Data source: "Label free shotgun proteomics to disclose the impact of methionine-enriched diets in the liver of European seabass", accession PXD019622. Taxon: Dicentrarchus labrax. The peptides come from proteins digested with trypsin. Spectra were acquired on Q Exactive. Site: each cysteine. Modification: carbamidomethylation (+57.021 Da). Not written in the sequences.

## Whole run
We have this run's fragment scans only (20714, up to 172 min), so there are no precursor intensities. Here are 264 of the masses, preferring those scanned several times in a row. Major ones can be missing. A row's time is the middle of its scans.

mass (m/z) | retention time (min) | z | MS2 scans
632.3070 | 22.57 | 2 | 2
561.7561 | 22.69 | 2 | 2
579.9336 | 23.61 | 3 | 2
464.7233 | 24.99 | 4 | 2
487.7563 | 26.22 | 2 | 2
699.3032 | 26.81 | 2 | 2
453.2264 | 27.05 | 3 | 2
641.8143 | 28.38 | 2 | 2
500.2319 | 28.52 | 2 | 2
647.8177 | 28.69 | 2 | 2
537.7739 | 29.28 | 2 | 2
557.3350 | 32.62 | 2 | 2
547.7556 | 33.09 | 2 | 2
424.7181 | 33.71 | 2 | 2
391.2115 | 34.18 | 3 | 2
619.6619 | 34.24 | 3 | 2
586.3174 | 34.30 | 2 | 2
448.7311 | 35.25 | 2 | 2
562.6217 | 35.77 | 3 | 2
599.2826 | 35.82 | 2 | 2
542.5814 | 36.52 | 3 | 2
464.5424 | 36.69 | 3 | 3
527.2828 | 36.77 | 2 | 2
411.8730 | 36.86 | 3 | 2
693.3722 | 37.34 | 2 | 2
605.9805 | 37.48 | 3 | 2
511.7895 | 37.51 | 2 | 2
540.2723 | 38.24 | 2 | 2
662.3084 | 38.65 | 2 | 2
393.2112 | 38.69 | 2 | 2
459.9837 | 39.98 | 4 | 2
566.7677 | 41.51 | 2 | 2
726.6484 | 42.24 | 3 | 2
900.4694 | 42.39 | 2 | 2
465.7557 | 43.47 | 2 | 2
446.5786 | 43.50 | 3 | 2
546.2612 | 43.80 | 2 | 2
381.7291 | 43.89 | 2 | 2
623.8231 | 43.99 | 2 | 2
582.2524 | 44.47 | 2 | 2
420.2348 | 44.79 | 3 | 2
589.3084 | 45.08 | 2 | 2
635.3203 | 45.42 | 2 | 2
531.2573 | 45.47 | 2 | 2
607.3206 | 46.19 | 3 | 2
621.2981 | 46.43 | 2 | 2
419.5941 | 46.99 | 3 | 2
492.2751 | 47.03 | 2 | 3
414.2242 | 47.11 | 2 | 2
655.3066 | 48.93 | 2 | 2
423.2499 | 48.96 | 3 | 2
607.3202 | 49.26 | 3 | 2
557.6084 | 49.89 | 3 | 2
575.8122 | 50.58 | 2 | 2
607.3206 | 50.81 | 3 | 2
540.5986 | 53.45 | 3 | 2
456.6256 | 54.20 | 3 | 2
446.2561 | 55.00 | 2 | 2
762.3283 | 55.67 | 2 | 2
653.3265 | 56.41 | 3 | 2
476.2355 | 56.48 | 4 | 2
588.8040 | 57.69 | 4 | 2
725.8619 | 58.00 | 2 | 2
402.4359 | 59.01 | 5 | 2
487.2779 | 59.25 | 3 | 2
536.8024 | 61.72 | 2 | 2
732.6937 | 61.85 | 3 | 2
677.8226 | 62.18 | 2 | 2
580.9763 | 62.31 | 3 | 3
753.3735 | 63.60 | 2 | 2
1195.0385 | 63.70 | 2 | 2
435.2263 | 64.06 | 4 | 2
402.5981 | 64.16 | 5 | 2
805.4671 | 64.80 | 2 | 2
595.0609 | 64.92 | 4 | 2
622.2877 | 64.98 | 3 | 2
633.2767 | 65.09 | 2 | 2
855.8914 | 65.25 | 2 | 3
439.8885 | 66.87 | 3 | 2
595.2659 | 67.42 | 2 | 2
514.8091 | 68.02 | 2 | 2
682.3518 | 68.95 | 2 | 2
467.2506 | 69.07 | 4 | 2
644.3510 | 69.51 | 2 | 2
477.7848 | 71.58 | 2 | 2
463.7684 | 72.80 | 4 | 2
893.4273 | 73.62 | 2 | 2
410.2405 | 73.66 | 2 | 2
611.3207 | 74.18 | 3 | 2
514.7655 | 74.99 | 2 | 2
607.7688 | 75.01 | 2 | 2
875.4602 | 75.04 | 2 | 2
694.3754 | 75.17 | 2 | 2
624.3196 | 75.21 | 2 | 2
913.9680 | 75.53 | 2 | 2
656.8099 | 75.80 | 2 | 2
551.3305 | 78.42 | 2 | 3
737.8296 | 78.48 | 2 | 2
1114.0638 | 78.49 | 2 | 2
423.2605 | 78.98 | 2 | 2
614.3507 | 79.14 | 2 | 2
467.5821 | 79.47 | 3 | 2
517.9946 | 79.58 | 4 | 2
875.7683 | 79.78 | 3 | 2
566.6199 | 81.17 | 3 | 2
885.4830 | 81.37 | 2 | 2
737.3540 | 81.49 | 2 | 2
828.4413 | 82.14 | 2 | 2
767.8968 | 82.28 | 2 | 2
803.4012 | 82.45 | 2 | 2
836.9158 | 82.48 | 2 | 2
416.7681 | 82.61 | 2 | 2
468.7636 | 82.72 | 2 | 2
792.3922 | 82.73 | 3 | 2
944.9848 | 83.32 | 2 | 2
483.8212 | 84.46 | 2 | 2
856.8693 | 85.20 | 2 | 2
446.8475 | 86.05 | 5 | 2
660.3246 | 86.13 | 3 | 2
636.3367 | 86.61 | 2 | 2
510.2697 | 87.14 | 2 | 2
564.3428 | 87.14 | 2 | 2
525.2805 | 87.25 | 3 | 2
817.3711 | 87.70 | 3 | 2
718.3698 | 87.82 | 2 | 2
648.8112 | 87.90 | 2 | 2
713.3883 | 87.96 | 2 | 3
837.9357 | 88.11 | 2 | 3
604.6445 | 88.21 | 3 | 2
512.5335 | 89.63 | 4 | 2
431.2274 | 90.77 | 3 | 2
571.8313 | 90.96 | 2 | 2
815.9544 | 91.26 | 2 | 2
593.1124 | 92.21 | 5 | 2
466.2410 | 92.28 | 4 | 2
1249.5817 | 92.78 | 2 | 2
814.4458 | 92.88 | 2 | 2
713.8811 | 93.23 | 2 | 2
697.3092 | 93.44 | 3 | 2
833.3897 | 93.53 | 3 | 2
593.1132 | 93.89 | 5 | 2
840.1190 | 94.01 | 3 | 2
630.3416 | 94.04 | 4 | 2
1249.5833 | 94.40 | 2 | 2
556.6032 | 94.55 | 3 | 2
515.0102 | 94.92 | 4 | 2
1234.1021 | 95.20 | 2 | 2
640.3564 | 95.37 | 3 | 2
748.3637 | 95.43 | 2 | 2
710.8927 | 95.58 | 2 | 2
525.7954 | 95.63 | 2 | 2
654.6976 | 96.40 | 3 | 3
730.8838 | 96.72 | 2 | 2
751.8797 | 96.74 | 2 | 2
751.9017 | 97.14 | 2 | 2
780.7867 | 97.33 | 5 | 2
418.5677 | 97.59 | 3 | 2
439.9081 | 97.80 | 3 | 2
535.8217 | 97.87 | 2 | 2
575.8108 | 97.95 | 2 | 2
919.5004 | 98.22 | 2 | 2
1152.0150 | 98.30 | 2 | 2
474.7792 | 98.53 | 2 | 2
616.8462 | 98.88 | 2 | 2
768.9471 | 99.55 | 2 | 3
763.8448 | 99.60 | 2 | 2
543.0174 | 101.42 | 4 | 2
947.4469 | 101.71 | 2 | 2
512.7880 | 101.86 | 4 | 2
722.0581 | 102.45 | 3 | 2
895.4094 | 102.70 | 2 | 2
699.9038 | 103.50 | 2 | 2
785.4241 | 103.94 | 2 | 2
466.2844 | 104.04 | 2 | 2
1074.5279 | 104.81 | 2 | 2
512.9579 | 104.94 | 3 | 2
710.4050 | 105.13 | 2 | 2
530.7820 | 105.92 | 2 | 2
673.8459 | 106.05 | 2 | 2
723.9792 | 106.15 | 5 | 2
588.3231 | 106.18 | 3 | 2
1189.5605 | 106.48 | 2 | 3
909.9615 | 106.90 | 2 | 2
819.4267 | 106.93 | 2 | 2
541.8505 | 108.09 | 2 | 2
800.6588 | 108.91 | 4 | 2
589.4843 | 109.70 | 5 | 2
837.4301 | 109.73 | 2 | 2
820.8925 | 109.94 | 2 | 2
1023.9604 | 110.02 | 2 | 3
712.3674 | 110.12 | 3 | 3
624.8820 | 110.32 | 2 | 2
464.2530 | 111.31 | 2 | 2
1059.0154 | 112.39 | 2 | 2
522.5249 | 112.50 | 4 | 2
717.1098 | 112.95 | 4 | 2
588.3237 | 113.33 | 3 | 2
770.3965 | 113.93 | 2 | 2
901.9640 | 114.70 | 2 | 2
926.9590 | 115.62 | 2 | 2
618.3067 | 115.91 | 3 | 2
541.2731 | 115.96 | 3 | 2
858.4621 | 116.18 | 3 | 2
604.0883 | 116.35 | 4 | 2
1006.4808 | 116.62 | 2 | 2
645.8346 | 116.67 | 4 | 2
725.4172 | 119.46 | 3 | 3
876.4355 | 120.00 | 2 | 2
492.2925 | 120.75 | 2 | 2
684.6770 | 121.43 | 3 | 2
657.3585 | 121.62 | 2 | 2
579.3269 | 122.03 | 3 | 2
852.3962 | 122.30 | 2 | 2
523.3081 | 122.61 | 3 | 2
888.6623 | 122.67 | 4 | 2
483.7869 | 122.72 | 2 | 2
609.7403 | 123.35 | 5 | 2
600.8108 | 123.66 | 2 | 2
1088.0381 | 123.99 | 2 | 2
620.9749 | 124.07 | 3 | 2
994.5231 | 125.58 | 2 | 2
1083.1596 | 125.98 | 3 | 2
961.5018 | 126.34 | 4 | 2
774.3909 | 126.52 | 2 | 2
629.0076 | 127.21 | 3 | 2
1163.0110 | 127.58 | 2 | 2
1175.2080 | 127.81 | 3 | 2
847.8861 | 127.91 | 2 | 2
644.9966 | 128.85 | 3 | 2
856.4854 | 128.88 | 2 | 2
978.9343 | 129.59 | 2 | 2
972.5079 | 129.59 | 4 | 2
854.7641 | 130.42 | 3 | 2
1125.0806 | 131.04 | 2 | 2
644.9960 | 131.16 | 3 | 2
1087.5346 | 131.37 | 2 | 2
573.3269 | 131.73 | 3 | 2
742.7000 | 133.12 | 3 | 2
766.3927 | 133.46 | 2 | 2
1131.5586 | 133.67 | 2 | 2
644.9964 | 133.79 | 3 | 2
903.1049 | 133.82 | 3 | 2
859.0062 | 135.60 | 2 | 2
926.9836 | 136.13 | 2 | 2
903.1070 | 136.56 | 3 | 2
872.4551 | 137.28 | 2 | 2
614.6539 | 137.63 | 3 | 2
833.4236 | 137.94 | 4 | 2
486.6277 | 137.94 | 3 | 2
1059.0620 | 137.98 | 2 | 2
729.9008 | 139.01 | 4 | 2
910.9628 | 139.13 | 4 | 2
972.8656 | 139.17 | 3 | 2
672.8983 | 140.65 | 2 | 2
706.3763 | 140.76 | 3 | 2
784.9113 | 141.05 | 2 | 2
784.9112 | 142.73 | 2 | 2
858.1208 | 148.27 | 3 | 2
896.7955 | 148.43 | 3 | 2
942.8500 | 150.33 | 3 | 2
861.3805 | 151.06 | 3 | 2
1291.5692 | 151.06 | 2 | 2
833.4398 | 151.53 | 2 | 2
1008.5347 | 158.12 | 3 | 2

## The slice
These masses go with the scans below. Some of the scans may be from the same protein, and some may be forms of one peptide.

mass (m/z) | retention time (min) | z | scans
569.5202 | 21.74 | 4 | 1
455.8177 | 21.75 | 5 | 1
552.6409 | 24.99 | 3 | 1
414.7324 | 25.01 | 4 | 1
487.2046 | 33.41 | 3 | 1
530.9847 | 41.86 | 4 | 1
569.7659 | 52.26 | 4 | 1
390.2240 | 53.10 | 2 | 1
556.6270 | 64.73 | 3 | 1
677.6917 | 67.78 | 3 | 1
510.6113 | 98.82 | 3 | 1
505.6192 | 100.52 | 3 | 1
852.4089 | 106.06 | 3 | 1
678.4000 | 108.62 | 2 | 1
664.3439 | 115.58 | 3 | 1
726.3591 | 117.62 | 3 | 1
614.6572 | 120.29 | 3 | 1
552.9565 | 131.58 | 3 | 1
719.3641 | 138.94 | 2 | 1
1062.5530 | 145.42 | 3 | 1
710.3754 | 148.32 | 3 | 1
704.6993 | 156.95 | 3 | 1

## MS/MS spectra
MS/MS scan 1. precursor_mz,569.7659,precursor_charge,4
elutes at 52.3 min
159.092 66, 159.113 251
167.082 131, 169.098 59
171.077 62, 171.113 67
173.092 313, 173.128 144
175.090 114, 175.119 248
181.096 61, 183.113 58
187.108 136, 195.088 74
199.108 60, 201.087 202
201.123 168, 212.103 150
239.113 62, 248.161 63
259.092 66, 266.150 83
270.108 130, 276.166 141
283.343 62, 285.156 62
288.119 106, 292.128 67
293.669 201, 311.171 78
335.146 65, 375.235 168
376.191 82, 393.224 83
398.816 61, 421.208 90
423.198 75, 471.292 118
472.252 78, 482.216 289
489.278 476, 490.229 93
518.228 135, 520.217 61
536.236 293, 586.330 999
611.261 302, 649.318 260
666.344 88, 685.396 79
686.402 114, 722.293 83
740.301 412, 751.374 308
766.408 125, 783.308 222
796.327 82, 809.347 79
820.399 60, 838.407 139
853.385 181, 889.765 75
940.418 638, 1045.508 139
Shortlist:
1. KYEDICPSTHNMDVPNVTR [very strong]
Annotation: 175.12 y1 | 276.17 y2 | 375.24 y3 | 489.28 y4 | 586.33 y5 | 293.67 y5^2 | 685.40 y6 | 1045.51 y9 | 421.21 b3 | 536.24 b4 | 649.32 b5 | 809.35 b6 | 796.33 b13^2 | 472.25 y4-NH3 | 285.16 y5-NH3^2 | 518.23 b4-H2O | 311.17 internal VPN | 423.20 internal PSTH

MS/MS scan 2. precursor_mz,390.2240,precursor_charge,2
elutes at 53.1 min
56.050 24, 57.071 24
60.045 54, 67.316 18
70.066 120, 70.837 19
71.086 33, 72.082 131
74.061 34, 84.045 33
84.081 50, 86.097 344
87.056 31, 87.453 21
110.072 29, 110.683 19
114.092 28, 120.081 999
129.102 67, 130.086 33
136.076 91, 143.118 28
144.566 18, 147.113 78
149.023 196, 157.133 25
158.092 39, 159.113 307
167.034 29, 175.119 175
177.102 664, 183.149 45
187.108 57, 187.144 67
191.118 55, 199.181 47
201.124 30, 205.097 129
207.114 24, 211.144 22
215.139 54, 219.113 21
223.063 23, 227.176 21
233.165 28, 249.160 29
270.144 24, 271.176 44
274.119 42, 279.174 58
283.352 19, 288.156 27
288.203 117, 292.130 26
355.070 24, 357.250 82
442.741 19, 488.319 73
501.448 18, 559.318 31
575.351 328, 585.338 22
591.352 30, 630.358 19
Shortlist: none found

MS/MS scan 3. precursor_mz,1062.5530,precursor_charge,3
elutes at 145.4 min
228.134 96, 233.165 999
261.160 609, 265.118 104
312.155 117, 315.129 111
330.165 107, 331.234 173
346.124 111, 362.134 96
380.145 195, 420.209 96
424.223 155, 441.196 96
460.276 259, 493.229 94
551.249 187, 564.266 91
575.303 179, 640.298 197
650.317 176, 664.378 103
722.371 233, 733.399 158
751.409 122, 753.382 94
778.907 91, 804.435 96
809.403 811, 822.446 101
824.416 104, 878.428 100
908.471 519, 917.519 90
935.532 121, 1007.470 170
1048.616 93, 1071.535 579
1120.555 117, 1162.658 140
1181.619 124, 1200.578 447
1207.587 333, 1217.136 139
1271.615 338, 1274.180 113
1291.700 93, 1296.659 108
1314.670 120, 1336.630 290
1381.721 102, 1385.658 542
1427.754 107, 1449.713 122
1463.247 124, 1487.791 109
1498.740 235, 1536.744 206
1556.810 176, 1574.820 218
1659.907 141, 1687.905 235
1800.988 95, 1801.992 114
Shortlist:
1. FIYTDIAPRPELASIINAEYVSFDELAK [very strong]
Annotation: 331.23 y3 | 460.28 y4 | 575.30 y5 | 722.37 y6 | 809.40 y7 | 908.47 y8 | 1071.54 y9 | 1200.58 y10 | 1271.62 y11 | 1385.66 y12 | 1498.74 y13 | 1181.62 y21^2 | 1217.14 y22^2 | 1381.72 y25^2 | 1463.25 y26^2 | 261.16 b2 | 424.22 b3 | 640.30 b5 | 753.38 b6 | 824.42 b7 | 1487.79 b13 | 1574.82 b14 | 1687.91 b15 | 1800.99 b16 | 1556.81 b14-H2O | 778.91 b14-H2O^2 | 233.17 a2 | 1659.91 a15 | 228.13 internal IN | 265.12 internal YT | 312.16 internal TDI-H2O | 315.13 internal NAE | 330.17 internal TDI | 362.13 internal YTD-H2O | 380.15 internal YTD | 493.23 internal IYTD | 664.38 internal PRPELA | 1801.99 b16 iso1

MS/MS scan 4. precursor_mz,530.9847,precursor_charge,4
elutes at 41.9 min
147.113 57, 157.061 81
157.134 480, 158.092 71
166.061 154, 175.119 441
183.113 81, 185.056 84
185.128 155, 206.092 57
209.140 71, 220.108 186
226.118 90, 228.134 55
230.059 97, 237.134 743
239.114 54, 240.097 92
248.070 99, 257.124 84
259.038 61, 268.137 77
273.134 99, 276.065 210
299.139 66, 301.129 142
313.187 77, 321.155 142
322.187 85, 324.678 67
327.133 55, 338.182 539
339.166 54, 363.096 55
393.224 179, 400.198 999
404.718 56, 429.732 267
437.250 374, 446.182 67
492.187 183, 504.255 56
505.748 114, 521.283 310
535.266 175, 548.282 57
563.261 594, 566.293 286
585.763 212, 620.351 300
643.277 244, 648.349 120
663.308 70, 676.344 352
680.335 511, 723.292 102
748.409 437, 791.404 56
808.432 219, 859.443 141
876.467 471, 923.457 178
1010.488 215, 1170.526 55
Shortlist:
1. VHYYLCDCSDKNEVYR [very strong]
Annotation: 175.12 y1 | 338.18 y2 | 437.25 y3 | 566.29 y4 | 680.34 y5 | 808.43 y6 | 404.72 y6^2 | 923.46 y7 | 1010.49 y8 | 505.75 y8^2 | 1170.53 y9 | 585.76 y9^2 | 643.28 y10^2 | 723.29 y11^2 | 237.13 b2 | 400.20 b3 | 563.26 b4 | 676.34 b5 | 158.09 y1-NH3 | 321.16 y2-NH3 | 548.28 y4-H2O | 663.31 y5-NH3 | 791.40 y6-NH3 | 209.14 a2 | 535.27 a4 | 648.35 a5 | 230.06 internal CS-H2O | 248.07 internal CS | 273.13 internal HY-CO | 276.07 internal CD | 299.14 internal YY-CO | 301.13 internal HY | 327.13 internal YY | 363.10 internal DCS

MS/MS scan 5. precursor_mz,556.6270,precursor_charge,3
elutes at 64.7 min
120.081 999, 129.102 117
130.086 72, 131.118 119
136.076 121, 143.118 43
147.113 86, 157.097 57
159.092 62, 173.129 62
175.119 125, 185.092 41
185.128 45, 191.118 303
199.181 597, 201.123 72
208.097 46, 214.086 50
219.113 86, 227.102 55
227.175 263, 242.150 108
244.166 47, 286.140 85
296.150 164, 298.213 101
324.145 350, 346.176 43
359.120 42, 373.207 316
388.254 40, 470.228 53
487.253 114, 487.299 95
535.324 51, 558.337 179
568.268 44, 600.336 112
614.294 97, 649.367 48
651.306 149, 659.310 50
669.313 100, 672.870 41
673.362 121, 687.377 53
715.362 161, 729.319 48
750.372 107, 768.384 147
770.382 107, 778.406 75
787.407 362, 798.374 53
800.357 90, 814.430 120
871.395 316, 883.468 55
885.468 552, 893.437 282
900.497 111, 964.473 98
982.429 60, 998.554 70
Shortlist:
1. HWPFTVINDASRPK [very strong]
Annotation: 147.11 y1 | 244.17 y2 | 487.30 y4 | 558.34 y5 | 673.36 y6 | 787.41 y7 | 900.50 y8 | 672.87 y12^2 | 324.15 b2 | 568.27 b4 | 669.31 b5 | 768.38 b6 | 129.10 y1-H2O | 130.09 y1-NH3 | 770.38 y7-NH3 | 883.47 y8-NH3 | 651.31 b5-H2O | 750.37 b6-H2O | 296.15 a2 | 346.18 internal PFT | 120.08 immonium F | 159.09 immonium W
Probably co-isolated: IIAVDINPEK/2 at m/z 556.32, with 227.18 b2 | 298.21 b3 | 373.21 y3 | 487.25 y4 | 600.34 y5 | 715.36 y6 | 814.43 y7 | 885.47 y8 | 998.55 y9

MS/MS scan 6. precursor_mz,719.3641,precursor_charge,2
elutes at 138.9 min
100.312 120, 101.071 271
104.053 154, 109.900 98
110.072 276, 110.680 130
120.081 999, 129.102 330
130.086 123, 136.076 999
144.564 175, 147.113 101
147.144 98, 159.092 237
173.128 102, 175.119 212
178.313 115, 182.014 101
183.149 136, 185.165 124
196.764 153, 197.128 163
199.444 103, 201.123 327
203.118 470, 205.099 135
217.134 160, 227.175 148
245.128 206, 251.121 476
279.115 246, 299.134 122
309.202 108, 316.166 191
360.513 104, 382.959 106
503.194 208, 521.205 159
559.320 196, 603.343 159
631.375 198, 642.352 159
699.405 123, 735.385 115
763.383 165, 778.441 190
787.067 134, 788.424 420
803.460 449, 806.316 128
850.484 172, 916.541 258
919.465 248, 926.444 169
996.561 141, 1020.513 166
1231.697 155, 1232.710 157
Shortlist:
1. FMYFAFGSNLLK [moderate]
Annotation: 147.11 y1 | 631.38 y6 | 778.44 y7 | 996.56 y9 | 279.12 b2 | 129.10 y1-H2O | 130.09 y1-NH3 | 251.12 a2 | 104.05 immonium M | 120.08 immonium F | 136.08 immonium Y

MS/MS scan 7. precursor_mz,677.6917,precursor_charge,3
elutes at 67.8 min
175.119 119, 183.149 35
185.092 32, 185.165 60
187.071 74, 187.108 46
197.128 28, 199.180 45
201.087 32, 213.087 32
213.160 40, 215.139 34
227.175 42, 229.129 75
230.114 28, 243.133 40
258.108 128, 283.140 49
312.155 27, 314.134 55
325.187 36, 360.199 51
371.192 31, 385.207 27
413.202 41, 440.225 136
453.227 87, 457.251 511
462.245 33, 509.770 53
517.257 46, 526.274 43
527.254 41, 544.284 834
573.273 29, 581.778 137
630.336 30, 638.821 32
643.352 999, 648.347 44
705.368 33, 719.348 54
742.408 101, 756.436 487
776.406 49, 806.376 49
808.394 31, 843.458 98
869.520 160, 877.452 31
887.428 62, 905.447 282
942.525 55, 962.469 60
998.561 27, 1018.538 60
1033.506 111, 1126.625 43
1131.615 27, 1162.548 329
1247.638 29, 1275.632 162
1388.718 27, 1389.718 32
Shortlist:
1. AGEPINHSVGAELLVSPGQR [very strong]
Annotation: 175.12 y1 | 360.20 y3 | 457.25 y4 | 229.13 y4^2 | 544.28 y5 | 643.35 y6 | 756.44 y7 | 869.52 y8 | 998.56 y9 | 1126.63 y11 | 258.11 b3 | 719.35 b7 | 806.38 b8 | 905.45 b9 | 453.23 b9^2 | 962.47 b10 | 1033.51 b11 | 517.26 b11^2 | 1162.55 b12 | 581.78 b12^2 | 1275.63 b13 | 1388.72 b14 | 440.23 y4-NH3 | 526.27 y5-H2O | 527.25 y5-NH3 | 648.35 y13-NH3^2 | 230.11 a3 | 877.45 a9 | 1247.64 a13 | 185.09 internal SP | 185.17 internal LV-CO | 187.07 internal GE | 187.11 internal SV | 199.18 internal LL-CO | 201.09 internal AE | 213.16 internal LV | 215.14 internal EL-CO | 227.18 internal LL | 243.13 internal EL | 283.14 internal PGQ | 325.19 internal PIN | 371.19 internal GAEL | 462.25 internal PINH | 1389.72 b14 iso1

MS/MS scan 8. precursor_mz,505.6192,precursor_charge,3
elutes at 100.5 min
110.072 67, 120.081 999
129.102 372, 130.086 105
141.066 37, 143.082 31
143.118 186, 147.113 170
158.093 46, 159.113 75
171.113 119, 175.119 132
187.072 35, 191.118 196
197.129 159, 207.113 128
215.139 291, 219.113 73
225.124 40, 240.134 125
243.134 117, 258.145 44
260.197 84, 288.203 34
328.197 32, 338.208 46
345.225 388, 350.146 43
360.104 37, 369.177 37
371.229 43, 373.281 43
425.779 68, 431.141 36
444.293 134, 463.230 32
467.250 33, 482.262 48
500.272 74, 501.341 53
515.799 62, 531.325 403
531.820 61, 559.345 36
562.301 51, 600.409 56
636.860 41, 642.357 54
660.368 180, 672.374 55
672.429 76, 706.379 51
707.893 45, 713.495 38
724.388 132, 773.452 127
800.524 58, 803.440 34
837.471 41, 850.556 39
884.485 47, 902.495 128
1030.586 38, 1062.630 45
Shortlist:
1. ELLEKELESVGIR [very strong]
Annotation: 175.12 y1 | 288.20 y2 | 345.23 y3 | 444.29 y4 | 531.33 y5 | 660.37 y6 | 773.45 y7 | 902.50 y8 | 1030.59 y9 | 515.80 y9^2 | 636.86 y11^2 | 243.13 b2 | 158.09 y1-NH3 | 328.20 y3-NH3 | 642.36 y6-H2O | 884.49 y8-H2O | 225.12 b2-H2O | 338.21 b3-H2O | 467.25 b4-H2O | 724.39 b6-H2O | 837.47 b7-H2O | 215.14 a2 | 371.23 internal LEK | 500.27 internal LEKE

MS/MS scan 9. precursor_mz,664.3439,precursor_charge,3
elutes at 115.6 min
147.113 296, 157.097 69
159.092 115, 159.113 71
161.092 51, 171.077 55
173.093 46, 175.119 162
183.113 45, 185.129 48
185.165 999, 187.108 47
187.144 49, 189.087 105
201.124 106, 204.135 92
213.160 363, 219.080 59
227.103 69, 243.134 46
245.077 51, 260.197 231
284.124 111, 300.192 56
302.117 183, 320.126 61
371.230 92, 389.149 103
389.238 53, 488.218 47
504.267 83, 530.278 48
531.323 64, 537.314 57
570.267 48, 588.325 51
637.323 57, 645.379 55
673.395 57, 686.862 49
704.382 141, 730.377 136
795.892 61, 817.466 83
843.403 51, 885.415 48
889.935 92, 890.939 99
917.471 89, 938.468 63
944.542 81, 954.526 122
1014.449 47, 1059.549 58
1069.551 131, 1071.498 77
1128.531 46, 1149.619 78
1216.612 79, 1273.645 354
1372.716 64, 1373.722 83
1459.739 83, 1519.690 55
Shortlist:
1. VLSTMSVGFDHLSLDELK [very strong]
Annotation: 147.11 y1 | 260.20 y2 | 389.24 y3 | 504.27 y4 | 704.38 y6 | 817.47 y7 | 954.53 y8 | 1069.55 y9 | 1216.61 y10 | 1273.65 y11 | 637.32 y11^2 | 1372.72 y12 | 686.86 y12^2 | 1459.74 y13 | 730.38 y13^2 | 795.89 y14^2 | 889.94 y16^2 | 213.16 b2 | 300.19 b3 | 371.23 y3-H2O | 185.17 a2 | 157.10 internal VG | 159.11 internal SV-CO | 161.09 internal ST-CO | 171.08 internal ST-H2O | 183.11 internal LS-H2O | 187.11 internal SV | 189.09 internal ST | 201.12 internal LS | 219.08 internal MS | 243.13 internal EL | 245.08 internal DE | 302.12 internal STM-H2O | 320.13 internal STM | 1373.72 y12 iso1

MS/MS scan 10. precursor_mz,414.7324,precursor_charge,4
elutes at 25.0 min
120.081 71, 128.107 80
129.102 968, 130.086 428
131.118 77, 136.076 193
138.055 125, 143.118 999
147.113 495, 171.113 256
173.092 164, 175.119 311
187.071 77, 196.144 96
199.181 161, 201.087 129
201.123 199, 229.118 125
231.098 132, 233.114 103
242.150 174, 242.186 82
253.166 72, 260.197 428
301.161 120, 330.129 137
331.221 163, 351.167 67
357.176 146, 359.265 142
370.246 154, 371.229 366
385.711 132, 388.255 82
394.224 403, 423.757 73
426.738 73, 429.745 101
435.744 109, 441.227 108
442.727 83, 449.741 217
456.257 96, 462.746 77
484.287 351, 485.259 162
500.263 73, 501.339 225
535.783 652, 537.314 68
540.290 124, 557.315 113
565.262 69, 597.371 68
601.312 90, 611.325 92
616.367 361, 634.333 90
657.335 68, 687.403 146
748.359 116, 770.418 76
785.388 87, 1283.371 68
Shortlist:
1. LKDREQQAADLQLK [very strong]
Annotation: 147.11 y1 | 260.20 y2 | 388.26 y3 | 501.34 y4 | 616.37 y5 | 687.40 y6 | 242.19 b2 | 770.42 b6 | 385.71 b6^2 | 449.74 b7^2 | 485.26 b8^2 | 129.10 y1-H2O | 130.09 y1-NH3 | 370.25 y3-H2O | 371.23 y3-NH3 | 441.23 b7-NH3^2 | 357.18 internal DLQ

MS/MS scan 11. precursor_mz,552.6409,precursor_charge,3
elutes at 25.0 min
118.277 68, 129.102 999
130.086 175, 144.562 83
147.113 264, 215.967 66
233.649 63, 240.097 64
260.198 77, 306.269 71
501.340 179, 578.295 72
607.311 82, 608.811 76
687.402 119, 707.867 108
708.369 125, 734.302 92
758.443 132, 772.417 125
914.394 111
Same neutral mass as scan 10, at another charge and at about the same time. Recurring here: that scan's y1, y2, y4 and y6.
Shortlist:
1. LKDREQQAADLQLK [strong]
Annotation: 147.11 y1 | 260.20 y2 | 501.34 y4 | 687.40 y6 | 758.44 y7 | 707.87 y12^2 | 578.30 b10^2 | 129.10 y1-H2O | 130.09 y1-NH3 | 708.37 y12^2 iso1

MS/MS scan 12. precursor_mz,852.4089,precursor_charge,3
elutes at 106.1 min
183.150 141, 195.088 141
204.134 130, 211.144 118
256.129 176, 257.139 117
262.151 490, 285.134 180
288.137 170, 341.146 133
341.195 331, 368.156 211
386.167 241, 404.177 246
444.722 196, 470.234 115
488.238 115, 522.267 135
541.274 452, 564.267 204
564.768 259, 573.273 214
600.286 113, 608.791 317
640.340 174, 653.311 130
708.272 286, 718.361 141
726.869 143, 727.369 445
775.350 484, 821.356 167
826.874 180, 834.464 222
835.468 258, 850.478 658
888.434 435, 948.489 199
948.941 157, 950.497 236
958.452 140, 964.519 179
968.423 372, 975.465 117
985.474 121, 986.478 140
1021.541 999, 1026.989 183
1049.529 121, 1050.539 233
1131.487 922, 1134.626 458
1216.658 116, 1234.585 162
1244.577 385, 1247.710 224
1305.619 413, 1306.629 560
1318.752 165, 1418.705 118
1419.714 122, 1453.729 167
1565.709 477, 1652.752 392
Shortlist:
1. SGSTAVGVMISPSHIYFINCGDSR [very strong]
Annotation: 262.15 y2 | 708.27 y6 | 821.36 y7 | 968.42 y8 | 1131.49 y9 | 1244.58 y10 | 1565.71 y13 | 1652.75 y14 | 826.87 y14^2 | 948.94 y16^2 | 1026.99 y18^2 | 1234.59 y23^2 | 404.18 b5 | 386.17 b5-H2O | 288.14 internal GVM
Probably co-isolated: HFATFGNLSTSAAILGNPLVAEHGK/3 at m/z 851.45, with 204.13 y2 | 285.13 b2 | 341.20 y3 | 470.23 y4 | 541.27 y5 | 640.34 y6 | 775.35 b7 | 850.48 y8 | 888.43 b8 | 964.52 y9 | 975.47 b9 | 1021.54 y10 | 1134.63 y11 | 1247.71 y12 | 1305.62 b13 | 1318.75 y13 | 1418.71 b14

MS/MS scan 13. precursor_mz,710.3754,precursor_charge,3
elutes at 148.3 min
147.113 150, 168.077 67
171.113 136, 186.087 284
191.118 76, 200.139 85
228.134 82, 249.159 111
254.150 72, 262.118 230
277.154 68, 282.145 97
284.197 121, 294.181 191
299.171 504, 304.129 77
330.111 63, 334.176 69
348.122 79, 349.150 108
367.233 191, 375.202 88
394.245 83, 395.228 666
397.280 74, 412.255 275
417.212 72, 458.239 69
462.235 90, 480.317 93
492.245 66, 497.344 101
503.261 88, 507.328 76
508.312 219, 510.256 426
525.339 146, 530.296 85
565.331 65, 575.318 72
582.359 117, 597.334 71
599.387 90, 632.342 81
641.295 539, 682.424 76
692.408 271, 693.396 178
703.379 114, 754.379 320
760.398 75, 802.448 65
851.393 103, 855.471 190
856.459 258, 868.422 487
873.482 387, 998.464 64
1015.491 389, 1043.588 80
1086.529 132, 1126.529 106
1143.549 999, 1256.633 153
Shortlist:
1. QGILLGQYLGAFNLMDTFK [very strong]
Annotation: 147.11 y1 | 294.18 y2 | 395.23 y3 | 510.26 y4 | 641.30 y5 | 754.38 y6 | 868.42 y7 | 1015.49 y8 | 1086.53 y9 | 1143.55 y10 | 1256.63 y11 | 186.09 b2 | 299.17 b3 | 412.26 b4 | 525.34 b5 | 582.36 b6 | 873.48 b8 | 1043.59 b10 | 277.15 y2-NH3 | 492.25 y4-H2O | 851.39 y7-NH3 | 998.46 y8-NH3 | 1126.53 y10-NH3 | 168.08 b2-H2O | 282.15 b3-NH3 | 394.25 b4-H2O | 507.33 b5-H2O | 508.31 b5-NH3 | 565.33 b6-NH3 | 692.41 b7-H2O | 693.40 b7-NH3 | 855.47 b8-H2O | 856.46 b8-NH3 | 497.34 a5 | 171.11 internal GI | 200.14 internal NL-CO | 228.13 internal NL | 262.12 internal FN | 284.20 internal GIL | 330.11 internal MDT-H2O | 334.18 internal YLG | 348.12 internal MDT | 349.15 internal GQY | 375.20 internal FNL | 397.28 internal GILL | 462.24 internal LGQY

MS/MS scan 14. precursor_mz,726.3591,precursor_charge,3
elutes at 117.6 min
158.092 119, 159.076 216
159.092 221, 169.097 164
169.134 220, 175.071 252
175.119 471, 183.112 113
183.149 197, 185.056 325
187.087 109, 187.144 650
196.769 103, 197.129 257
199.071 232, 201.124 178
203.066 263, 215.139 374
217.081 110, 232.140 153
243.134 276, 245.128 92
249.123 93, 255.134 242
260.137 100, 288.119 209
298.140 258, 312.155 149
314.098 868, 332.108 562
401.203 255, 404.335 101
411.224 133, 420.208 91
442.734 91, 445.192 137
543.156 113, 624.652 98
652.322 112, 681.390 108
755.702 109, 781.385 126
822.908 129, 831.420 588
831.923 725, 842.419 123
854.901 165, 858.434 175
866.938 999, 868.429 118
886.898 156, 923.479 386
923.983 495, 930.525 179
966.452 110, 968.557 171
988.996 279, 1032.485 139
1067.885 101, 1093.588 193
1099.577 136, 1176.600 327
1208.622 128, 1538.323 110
Shortlist:
1. DSELASQNRPLWQCFLGR [very strong]
Annotation: 175.12 y1 | 232.14 y2 | 652.32 y5 | 966.45 y7 | 1176.60 y9 | 831.42 y13^2 | 866.94 y14^2 | 923.48 y15^2 | 203.07 b2 | 332.11 b3 | 445.19 b4 | 158.09 y1-NH3 | 822.91 y13-NH3^2 | 185.06 b2-H2O | 314.10 b3-H2O | 175.07 a2 | 159.08 internal AS | 199.07 internal SE-H2O | 215.14 internal EL-CO | 217.08 internal SE | 243.13 internal EL | 401.20 internal SELA | 159.09 immonium W | 831.92 y13^2 iso1 | 923.98 y15^2 iso1

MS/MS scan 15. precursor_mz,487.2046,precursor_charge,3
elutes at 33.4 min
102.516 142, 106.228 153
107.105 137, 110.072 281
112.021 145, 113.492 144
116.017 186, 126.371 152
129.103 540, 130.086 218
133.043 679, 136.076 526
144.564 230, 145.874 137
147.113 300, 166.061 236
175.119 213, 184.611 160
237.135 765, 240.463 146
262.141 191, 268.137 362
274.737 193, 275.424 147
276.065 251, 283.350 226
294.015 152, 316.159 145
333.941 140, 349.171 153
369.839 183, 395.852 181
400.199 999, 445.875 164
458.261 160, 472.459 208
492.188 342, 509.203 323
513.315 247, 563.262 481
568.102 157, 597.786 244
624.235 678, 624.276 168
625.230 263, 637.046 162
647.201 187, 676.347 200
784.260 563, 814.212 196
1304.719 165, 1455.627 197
Compared with scan 4, the neutral mass is about 661.32 Da lighter. Shared peaks include scan 4's b2, b3, b4 and b5. Shifted by that mass: that scan's y6 to 147.11 (y1 here), y7 to 262.14 (y2 here), y8 to 349.17 (y3 here), y9 to 509.20 (y4 here).
Shortlist:
1. VHYYLCDCSDK [very strong]
Annotation: 147.11 y1 | 262.14 y2 | 349.17 y3 | 509.20 y4 | 624.24 y5 | 784.26 y6 | 237.14 b2 | 400.20 b3 | 563.26 b4 | 676.35 b5 | 129.10 y1-H2O | 130.09 y1-NH3 | 276.07 internal CD | 110.07 immonium H | 133.04 immonium C(cam) | 136.08 immonium Y

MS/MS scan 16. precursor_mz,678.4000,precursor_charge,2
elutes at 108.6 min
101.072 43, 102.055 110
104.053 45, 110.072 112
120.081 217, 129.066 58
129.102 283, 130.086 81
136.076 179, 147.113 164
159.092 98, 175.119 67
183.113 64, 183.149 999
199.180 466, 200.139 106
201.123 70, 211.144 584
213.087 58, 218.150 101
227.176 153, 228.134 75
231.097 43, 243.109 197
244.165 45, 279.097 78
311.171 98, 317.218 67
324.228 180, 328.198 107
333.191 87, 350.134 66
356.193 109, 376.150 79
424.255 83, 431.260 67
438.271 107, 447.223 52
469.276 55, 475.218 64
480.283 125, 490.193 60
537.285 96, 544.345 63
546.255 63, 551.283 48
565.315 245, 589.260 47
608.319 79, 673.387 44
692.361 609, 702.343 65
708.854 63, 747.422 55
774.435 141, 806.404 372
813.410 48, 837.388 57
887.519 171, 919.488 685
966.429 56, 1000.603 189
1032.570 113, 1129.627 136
Shortlist:
1. LLPILNPDYVAK [very strong]
Annotation: 147.11 y1 | 218.15 y2 | 317.22 y3 | 480.28 y4 | 692.36 y6 | 806.40 y7 | 919.49 y8 | 1032.57 y9 | 1129.63 y10 | 565.32 y10^2 | 227.18 b2 | 324.23 b3 | 129.10 y1-H2O | 130.09 y1-NH3 | 200.14 y2-H2O | 201.12 y2-NH3 | 199.18 a2 | 183.15 internal LP-CO | 211.14 internal LP | 213.09 internal PD | 228.13 internal LN | 279.10 internal DY | 376.15 internal PDY | 438.27 internal PILN | 475.22 internal PDYV | 490.19 internal NPDY | 546.26 internal PDYVA | 136.08 immonium Y

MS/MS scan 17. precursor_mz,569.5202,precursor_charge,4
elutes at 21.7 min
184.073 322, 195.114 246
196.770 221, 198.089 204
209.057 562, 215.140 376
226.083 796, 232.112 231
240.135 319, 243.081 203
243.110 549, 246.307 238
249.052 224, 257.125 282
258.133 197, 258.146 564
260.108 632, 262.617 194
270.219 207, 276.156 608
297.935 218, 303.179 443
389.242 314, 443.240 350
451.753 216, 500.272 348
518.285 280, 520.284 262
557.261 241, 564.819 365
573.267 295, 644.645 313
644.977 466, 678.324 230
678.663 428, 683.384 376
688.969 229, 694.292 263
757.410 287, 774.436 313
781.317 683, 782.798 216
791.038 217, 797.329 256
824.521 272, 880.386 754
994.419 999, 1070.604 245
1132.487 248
Shortlist:
1. NQTAERDEYEHQQKELEK [strong]
Annotation: 276.16 y2 | 389.24 y3 | 518.29 y4 | 774.44 y6 | 451.75 y7^2 | 520.28 y8^2 | 644.65 y15^3 | 678.32 y16^3 | 243.11 b2 | 258.15 y2-H2O | 500.27 y4-H2O | 757.41 y6-NH3 | 443.24 y7-NH3^2 | 226.08 b2-NH3 | 644.98 y15^3 iso1 | 678.66 y16^3 iso1

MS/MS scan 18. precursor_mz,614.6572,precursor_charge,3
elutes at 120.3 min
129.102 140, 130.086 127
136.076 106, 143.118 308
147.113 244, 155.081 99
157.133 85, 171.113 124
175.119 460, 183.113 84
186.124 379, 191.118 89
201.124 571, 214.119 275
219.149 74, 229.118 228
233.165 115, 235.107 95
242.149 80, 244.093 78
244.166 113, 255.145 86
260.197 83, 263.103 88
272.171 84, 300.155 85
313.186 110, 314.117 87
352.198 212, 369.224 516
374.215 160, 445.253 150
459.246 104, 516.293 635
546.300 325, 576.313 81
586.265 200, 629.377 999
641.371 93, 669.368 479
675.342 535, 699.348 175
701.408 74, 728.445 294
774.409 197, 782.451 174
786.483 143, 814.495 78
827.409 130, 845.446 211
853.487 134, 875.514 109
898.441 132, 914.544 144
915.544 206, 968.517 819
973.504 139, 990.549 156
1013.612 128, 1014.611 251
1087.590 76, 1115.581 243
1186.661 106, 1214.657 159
Shortlist:
1. AVPGTGCLLQAVETAAQR [very strong]
Annotation: 175.12 y1 | 374.22 y3 | 445.25 y4 | 546.30 y5 | 675.34 y6 | 774.41 y7 | 845.45 y8 | 973.50 y9 | 171.11 b2 | 143.12 a2 | 300.16 internal AVE | 313.19 internal LQA | 586.27 internal PGTGCL

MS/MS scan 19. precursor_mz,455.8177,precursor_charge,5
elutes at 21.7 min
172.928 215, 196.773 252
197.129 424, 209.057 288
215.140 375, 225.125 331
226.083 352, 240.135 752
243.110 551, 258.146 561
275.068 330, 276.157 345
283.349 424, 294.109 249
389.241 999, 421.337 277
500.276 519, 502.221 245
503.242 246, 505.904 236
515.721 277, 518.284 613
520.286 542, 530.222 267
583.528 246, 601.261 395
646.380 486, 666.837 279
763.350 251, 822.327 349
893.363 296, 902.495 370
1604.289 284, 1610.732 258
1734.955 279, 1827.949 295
Same neutral mass as scan 17, at another charge and at about the same time. Recurring here: that scan's b2, y2, y3, y4 and y8^2.
Shortlist:
1. NQTAERDEYEHQQKELEK [strong]
Annotation: 276.16 y2 | 389.24 y3 | 518.28 y4 | 646.38 y5 | 902.50 y7 | 520.29 y8^2 | 243.11 b2 | 258.15 y2-H2O | 500.28 y4-H2O | 226.08 b2-NH3 | 530.22 internal ERDE

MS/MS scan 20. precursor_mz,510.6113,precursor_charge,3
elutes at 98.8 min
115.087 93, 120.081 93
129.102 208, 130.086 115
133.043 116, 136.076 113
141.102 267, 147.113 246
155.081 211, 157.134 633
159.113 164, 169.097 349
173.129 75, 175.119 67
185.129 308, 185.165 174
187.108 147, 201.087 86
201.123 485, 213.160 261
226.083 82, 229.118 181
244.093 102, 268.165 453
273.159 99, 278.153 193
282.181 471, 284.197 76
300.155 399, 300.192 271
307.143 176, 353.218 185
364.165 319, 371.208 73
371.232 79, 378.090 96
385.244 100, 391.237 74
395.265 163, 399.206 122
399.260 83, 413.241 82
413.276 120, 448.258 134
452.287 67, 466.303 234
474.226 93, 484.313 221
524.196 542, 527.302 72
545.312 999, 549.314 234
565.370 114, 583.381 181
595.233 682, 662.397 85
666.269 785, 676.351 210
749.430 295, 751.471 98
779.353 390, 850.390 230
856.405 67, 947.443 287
Shortlist:
1. VSLVLAPALAACGCK [very strong]
Annotation: 147.11 y1 | 307.14 y2 | 364.17 y3 | 524.20 y4 | 595.23 y5 | 666.27 y6 | 779.35 y7 | 850.39 y8 | 947.44 y9 | 474.23 y9^2 | 187.11 b2 | 300.19 b3 | 399.26 b4 | 583.38 b6 | 751.47 b8 | 129.10 y1-H2O | 130.09 y1-NH3 | 169.10 b2-H2O | 282.18 b3-H2O | 565.37 b6-H2O | 159.11 a2 | 157.13 internal LA-CO | 173.13 internal SL-CO | 185.13 internal LA | 185.17 internal LV-CO | 201.12 internal SL | 213.16 internal LV | 284.20 internal VLA | 353.22 internal LAPA | 378.09 internal CGC | 413.28 internal SLVL | 133.04 immonium C(cam)

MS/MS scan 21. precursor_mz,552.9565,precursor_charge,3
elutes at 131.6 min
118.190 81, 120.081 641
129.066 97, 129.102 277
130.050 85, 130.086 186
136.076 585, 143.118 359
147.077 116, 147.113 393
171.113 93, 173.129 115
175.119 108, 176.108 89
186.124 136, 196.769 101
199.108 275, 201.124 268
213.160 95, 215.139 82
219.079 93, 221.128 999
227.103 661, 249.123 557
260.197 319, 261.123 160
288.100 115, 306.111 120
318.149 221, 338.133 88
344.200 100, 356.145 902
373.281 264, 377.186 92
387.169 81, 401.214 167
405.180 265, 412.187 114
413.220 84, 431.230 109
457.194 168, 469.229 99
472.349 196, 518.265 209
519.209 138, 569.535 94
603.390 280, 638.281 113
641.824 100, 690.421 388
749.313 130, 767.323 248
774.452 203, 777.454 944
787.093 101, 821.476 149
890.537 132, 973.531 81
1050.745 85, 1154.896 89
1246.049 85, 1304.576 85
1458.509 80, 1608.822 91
Shortlist:
1. TFYPEEISSMVLLK [weak]
2. TFYPEEISSMVLIK [weak]
The sequence fits with Ile and with Leu.
Annotation under the best match: 147.11 y1 | 260.20 y2 | 373.28 y3 | 472.35 y4 | 603.39 y5 | 690.42 y6 | 777.45 y7 | 890.54 y8 | 249.12 b2 | 412.19 b3 | 638.28 b5 | 767.32 b6 | 129.10 y1-H2O | 130.09 y1-NH3 | 749.31 b6-H2O | 221.13 a2 | 173.13 internal IS-CO | 199.11 internal PE-CO | 201.12 internal IS | 213.16 internal VL | 219.08 internal SM | 227.10 internal PE | 261.12 internal YP | 288.10 internal SSM-H2O | 306.11 internal SSM | 318.15 internal SMV | 338.13 internal PEE-H2O | 344.20 internal MVL | 356.15 internal PEE | 405.18 internal SSMV | 431.23 internal SMVL | 469.23 internal PEEI | 519.21 internal YPEE | 120.08 immonium F | 136.08 immonium Y

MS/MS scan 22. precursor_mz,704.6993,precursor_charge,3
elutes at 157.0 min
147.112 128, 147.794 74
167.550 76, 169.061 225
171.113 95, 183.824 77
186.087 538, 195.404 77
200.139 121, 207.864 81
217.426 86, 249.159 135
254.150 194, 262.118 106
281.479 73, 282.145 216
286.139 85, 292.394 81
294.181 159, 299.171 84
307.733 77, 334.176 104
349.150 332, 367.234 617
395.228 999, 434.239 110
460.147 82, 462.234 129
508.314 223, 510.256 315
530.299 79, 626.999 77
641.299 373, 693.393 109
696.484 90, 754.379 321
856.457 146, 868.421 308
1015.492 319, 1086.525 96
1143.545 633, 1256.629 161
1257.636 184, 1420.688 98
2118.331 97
Relative to scan 13, the neutral mass is about 17.03 Da lighter. Shared peaks include that scan's y4, y5, y6, y7, y8, y9, y10 and y11. Moved by the same mass: scan 13's b2 to 169.06, b3 to 282.15, b4 to 395.23, b5 to 508.31, b8 to 856.46.
Shortlist:
1. [-17.0265]-QGILLGQYLGAFNLMDTFK [very strong]
Annotation: 147.11 y1 | 294.18 y2 | 510.26 y4 | 641.30 y5 | 754.38 y6 | 868.42 y7 | 1015.49 y8 | 1086.53 y9 | 1143.55 y10 | 1256.63 y11 | 169.06 b2 | 282.15 b3 | 395.23 b4 | 508.31 b5 | 693.39 b7 | 856.46 b8 | 254.15 a3 | 367.23 a4 | 171.11 internal GI | 186.09 internal GQ | 262.12 internal FN | 299.17 internal LGQ | 334.18 internal YLG | 349.15 internal GQY | 462.23 internal LGQY | 1257.64 y11 iso1

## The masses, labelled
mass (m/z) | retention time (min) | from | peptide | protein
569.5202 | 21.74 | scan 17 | NQTAERDEYEHQQKELEK | Heat shock protein 8 (A0A8P4KLS4)
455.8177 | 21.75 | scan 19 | NQTAERDEYEHQQKELEK | Heat shock protein 8 (A0A8P4KLS4)
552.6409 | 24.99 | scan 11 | LKDREQQAADLQLK | eea1
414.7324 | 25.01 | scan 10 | LKDREQQAADLQLK | eea1
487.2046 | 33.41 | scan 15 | VHYYLCDCSDK | Epidermal retinal dehydrogenase 2 (A0A8P4K722)
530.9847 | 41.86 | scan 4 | VHYYLCDCSDKNEVYR | Epidermal retinal dehydrogenase 2 (A0A8P4K722)
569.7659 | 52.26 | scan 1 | KYEDICPSTHNMDVPNVTR | Eukaryotic translation initiation factor 5A (A0A8P4KCQ4)
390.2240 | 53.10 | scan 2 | unknown | -
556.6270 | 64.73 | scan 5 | HWPFTVINDASRPK | a variant or close relative of Heat shock protein 8 (A0A8P4KLS4)
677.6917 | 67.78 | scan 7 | AGEPINHSVGAELLVSPGQR | Thymidine phosphorylase (A0A8P4GJB3)
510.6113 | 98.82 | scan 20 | VSLVLAPALAACGCK | Thymidine phosphorylase (A0A8P4GJB3)
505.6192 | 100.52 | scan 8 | ELLEKELESVGIR | drg2
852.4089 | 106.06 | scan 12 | SGSTAVGVMISPSHIYFINCGDSR | ppm1aa
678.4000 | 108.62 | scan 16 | LLPILNPDYVAK | Epidermal retinal dehydrogenase 2 (A0A8P4K722)
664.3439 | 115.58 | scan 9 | VLSTMSVGFDHLSLDELK | grhprb
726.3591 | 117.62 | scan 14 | DSELASQNRPLWQCFLGR | pds5a
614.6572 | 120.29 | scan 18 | AVPGTGCLLQAVETAAQR | pgp
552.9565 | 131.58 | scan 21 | TFYPEEISSMVLLK (I or L uncertain) | a variant or close relative of Heat shock protein 8 (A0A8P4KLS4)
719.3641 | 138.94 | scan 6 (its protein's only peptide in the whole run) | FMYFAFGSNLLK (uncertain) | Gamma-glutamylcyclotransferase (A0A8C4HHD9), if the peptide is right (rests on one peptide)
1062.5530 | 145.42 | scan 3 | FIYTDIAPRPELASIINAEYVSFDELAK | grhprb
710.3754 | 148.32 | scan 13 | QGILLGQYLGAFNLMDTFK | Epidermal retinal dehydrogenase 2 (A0A8P4K722)
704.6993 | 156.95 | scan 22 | [-17.0265]-QGILLGQYLGAFNLMDTFK | Epidermal retinal dehydrogenase 2 (A0A8P4K722)

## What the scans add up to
- Scans 3 and 9: 2 peptides of Glyoxylate reductase/hydroxypyruvate reductase (grhprb, A0A8C4IWT2). These scans cover residues 108-125 and 211-238 of its 359 residues.
- Scans 4, 13, 15, 16 and 22: 4 peptides of Epidermal retinal dehydrogenase 2 (LOC127370060, A0A8P4K722). These scans cover residues 88-103, 237-248 and 281-299 of its 306 residues.
- Scans 5, 17, 19 and 21: 3 peptides of Heat shock protein 8 (A0A8P4KLS4) or of its close relatives.
- Scans 7 and 20: 2 peptides of Thymidine phosphorylase (A0A8P4GJB3). These scans cover residues 92-106 and 377-396 of its 449 residues.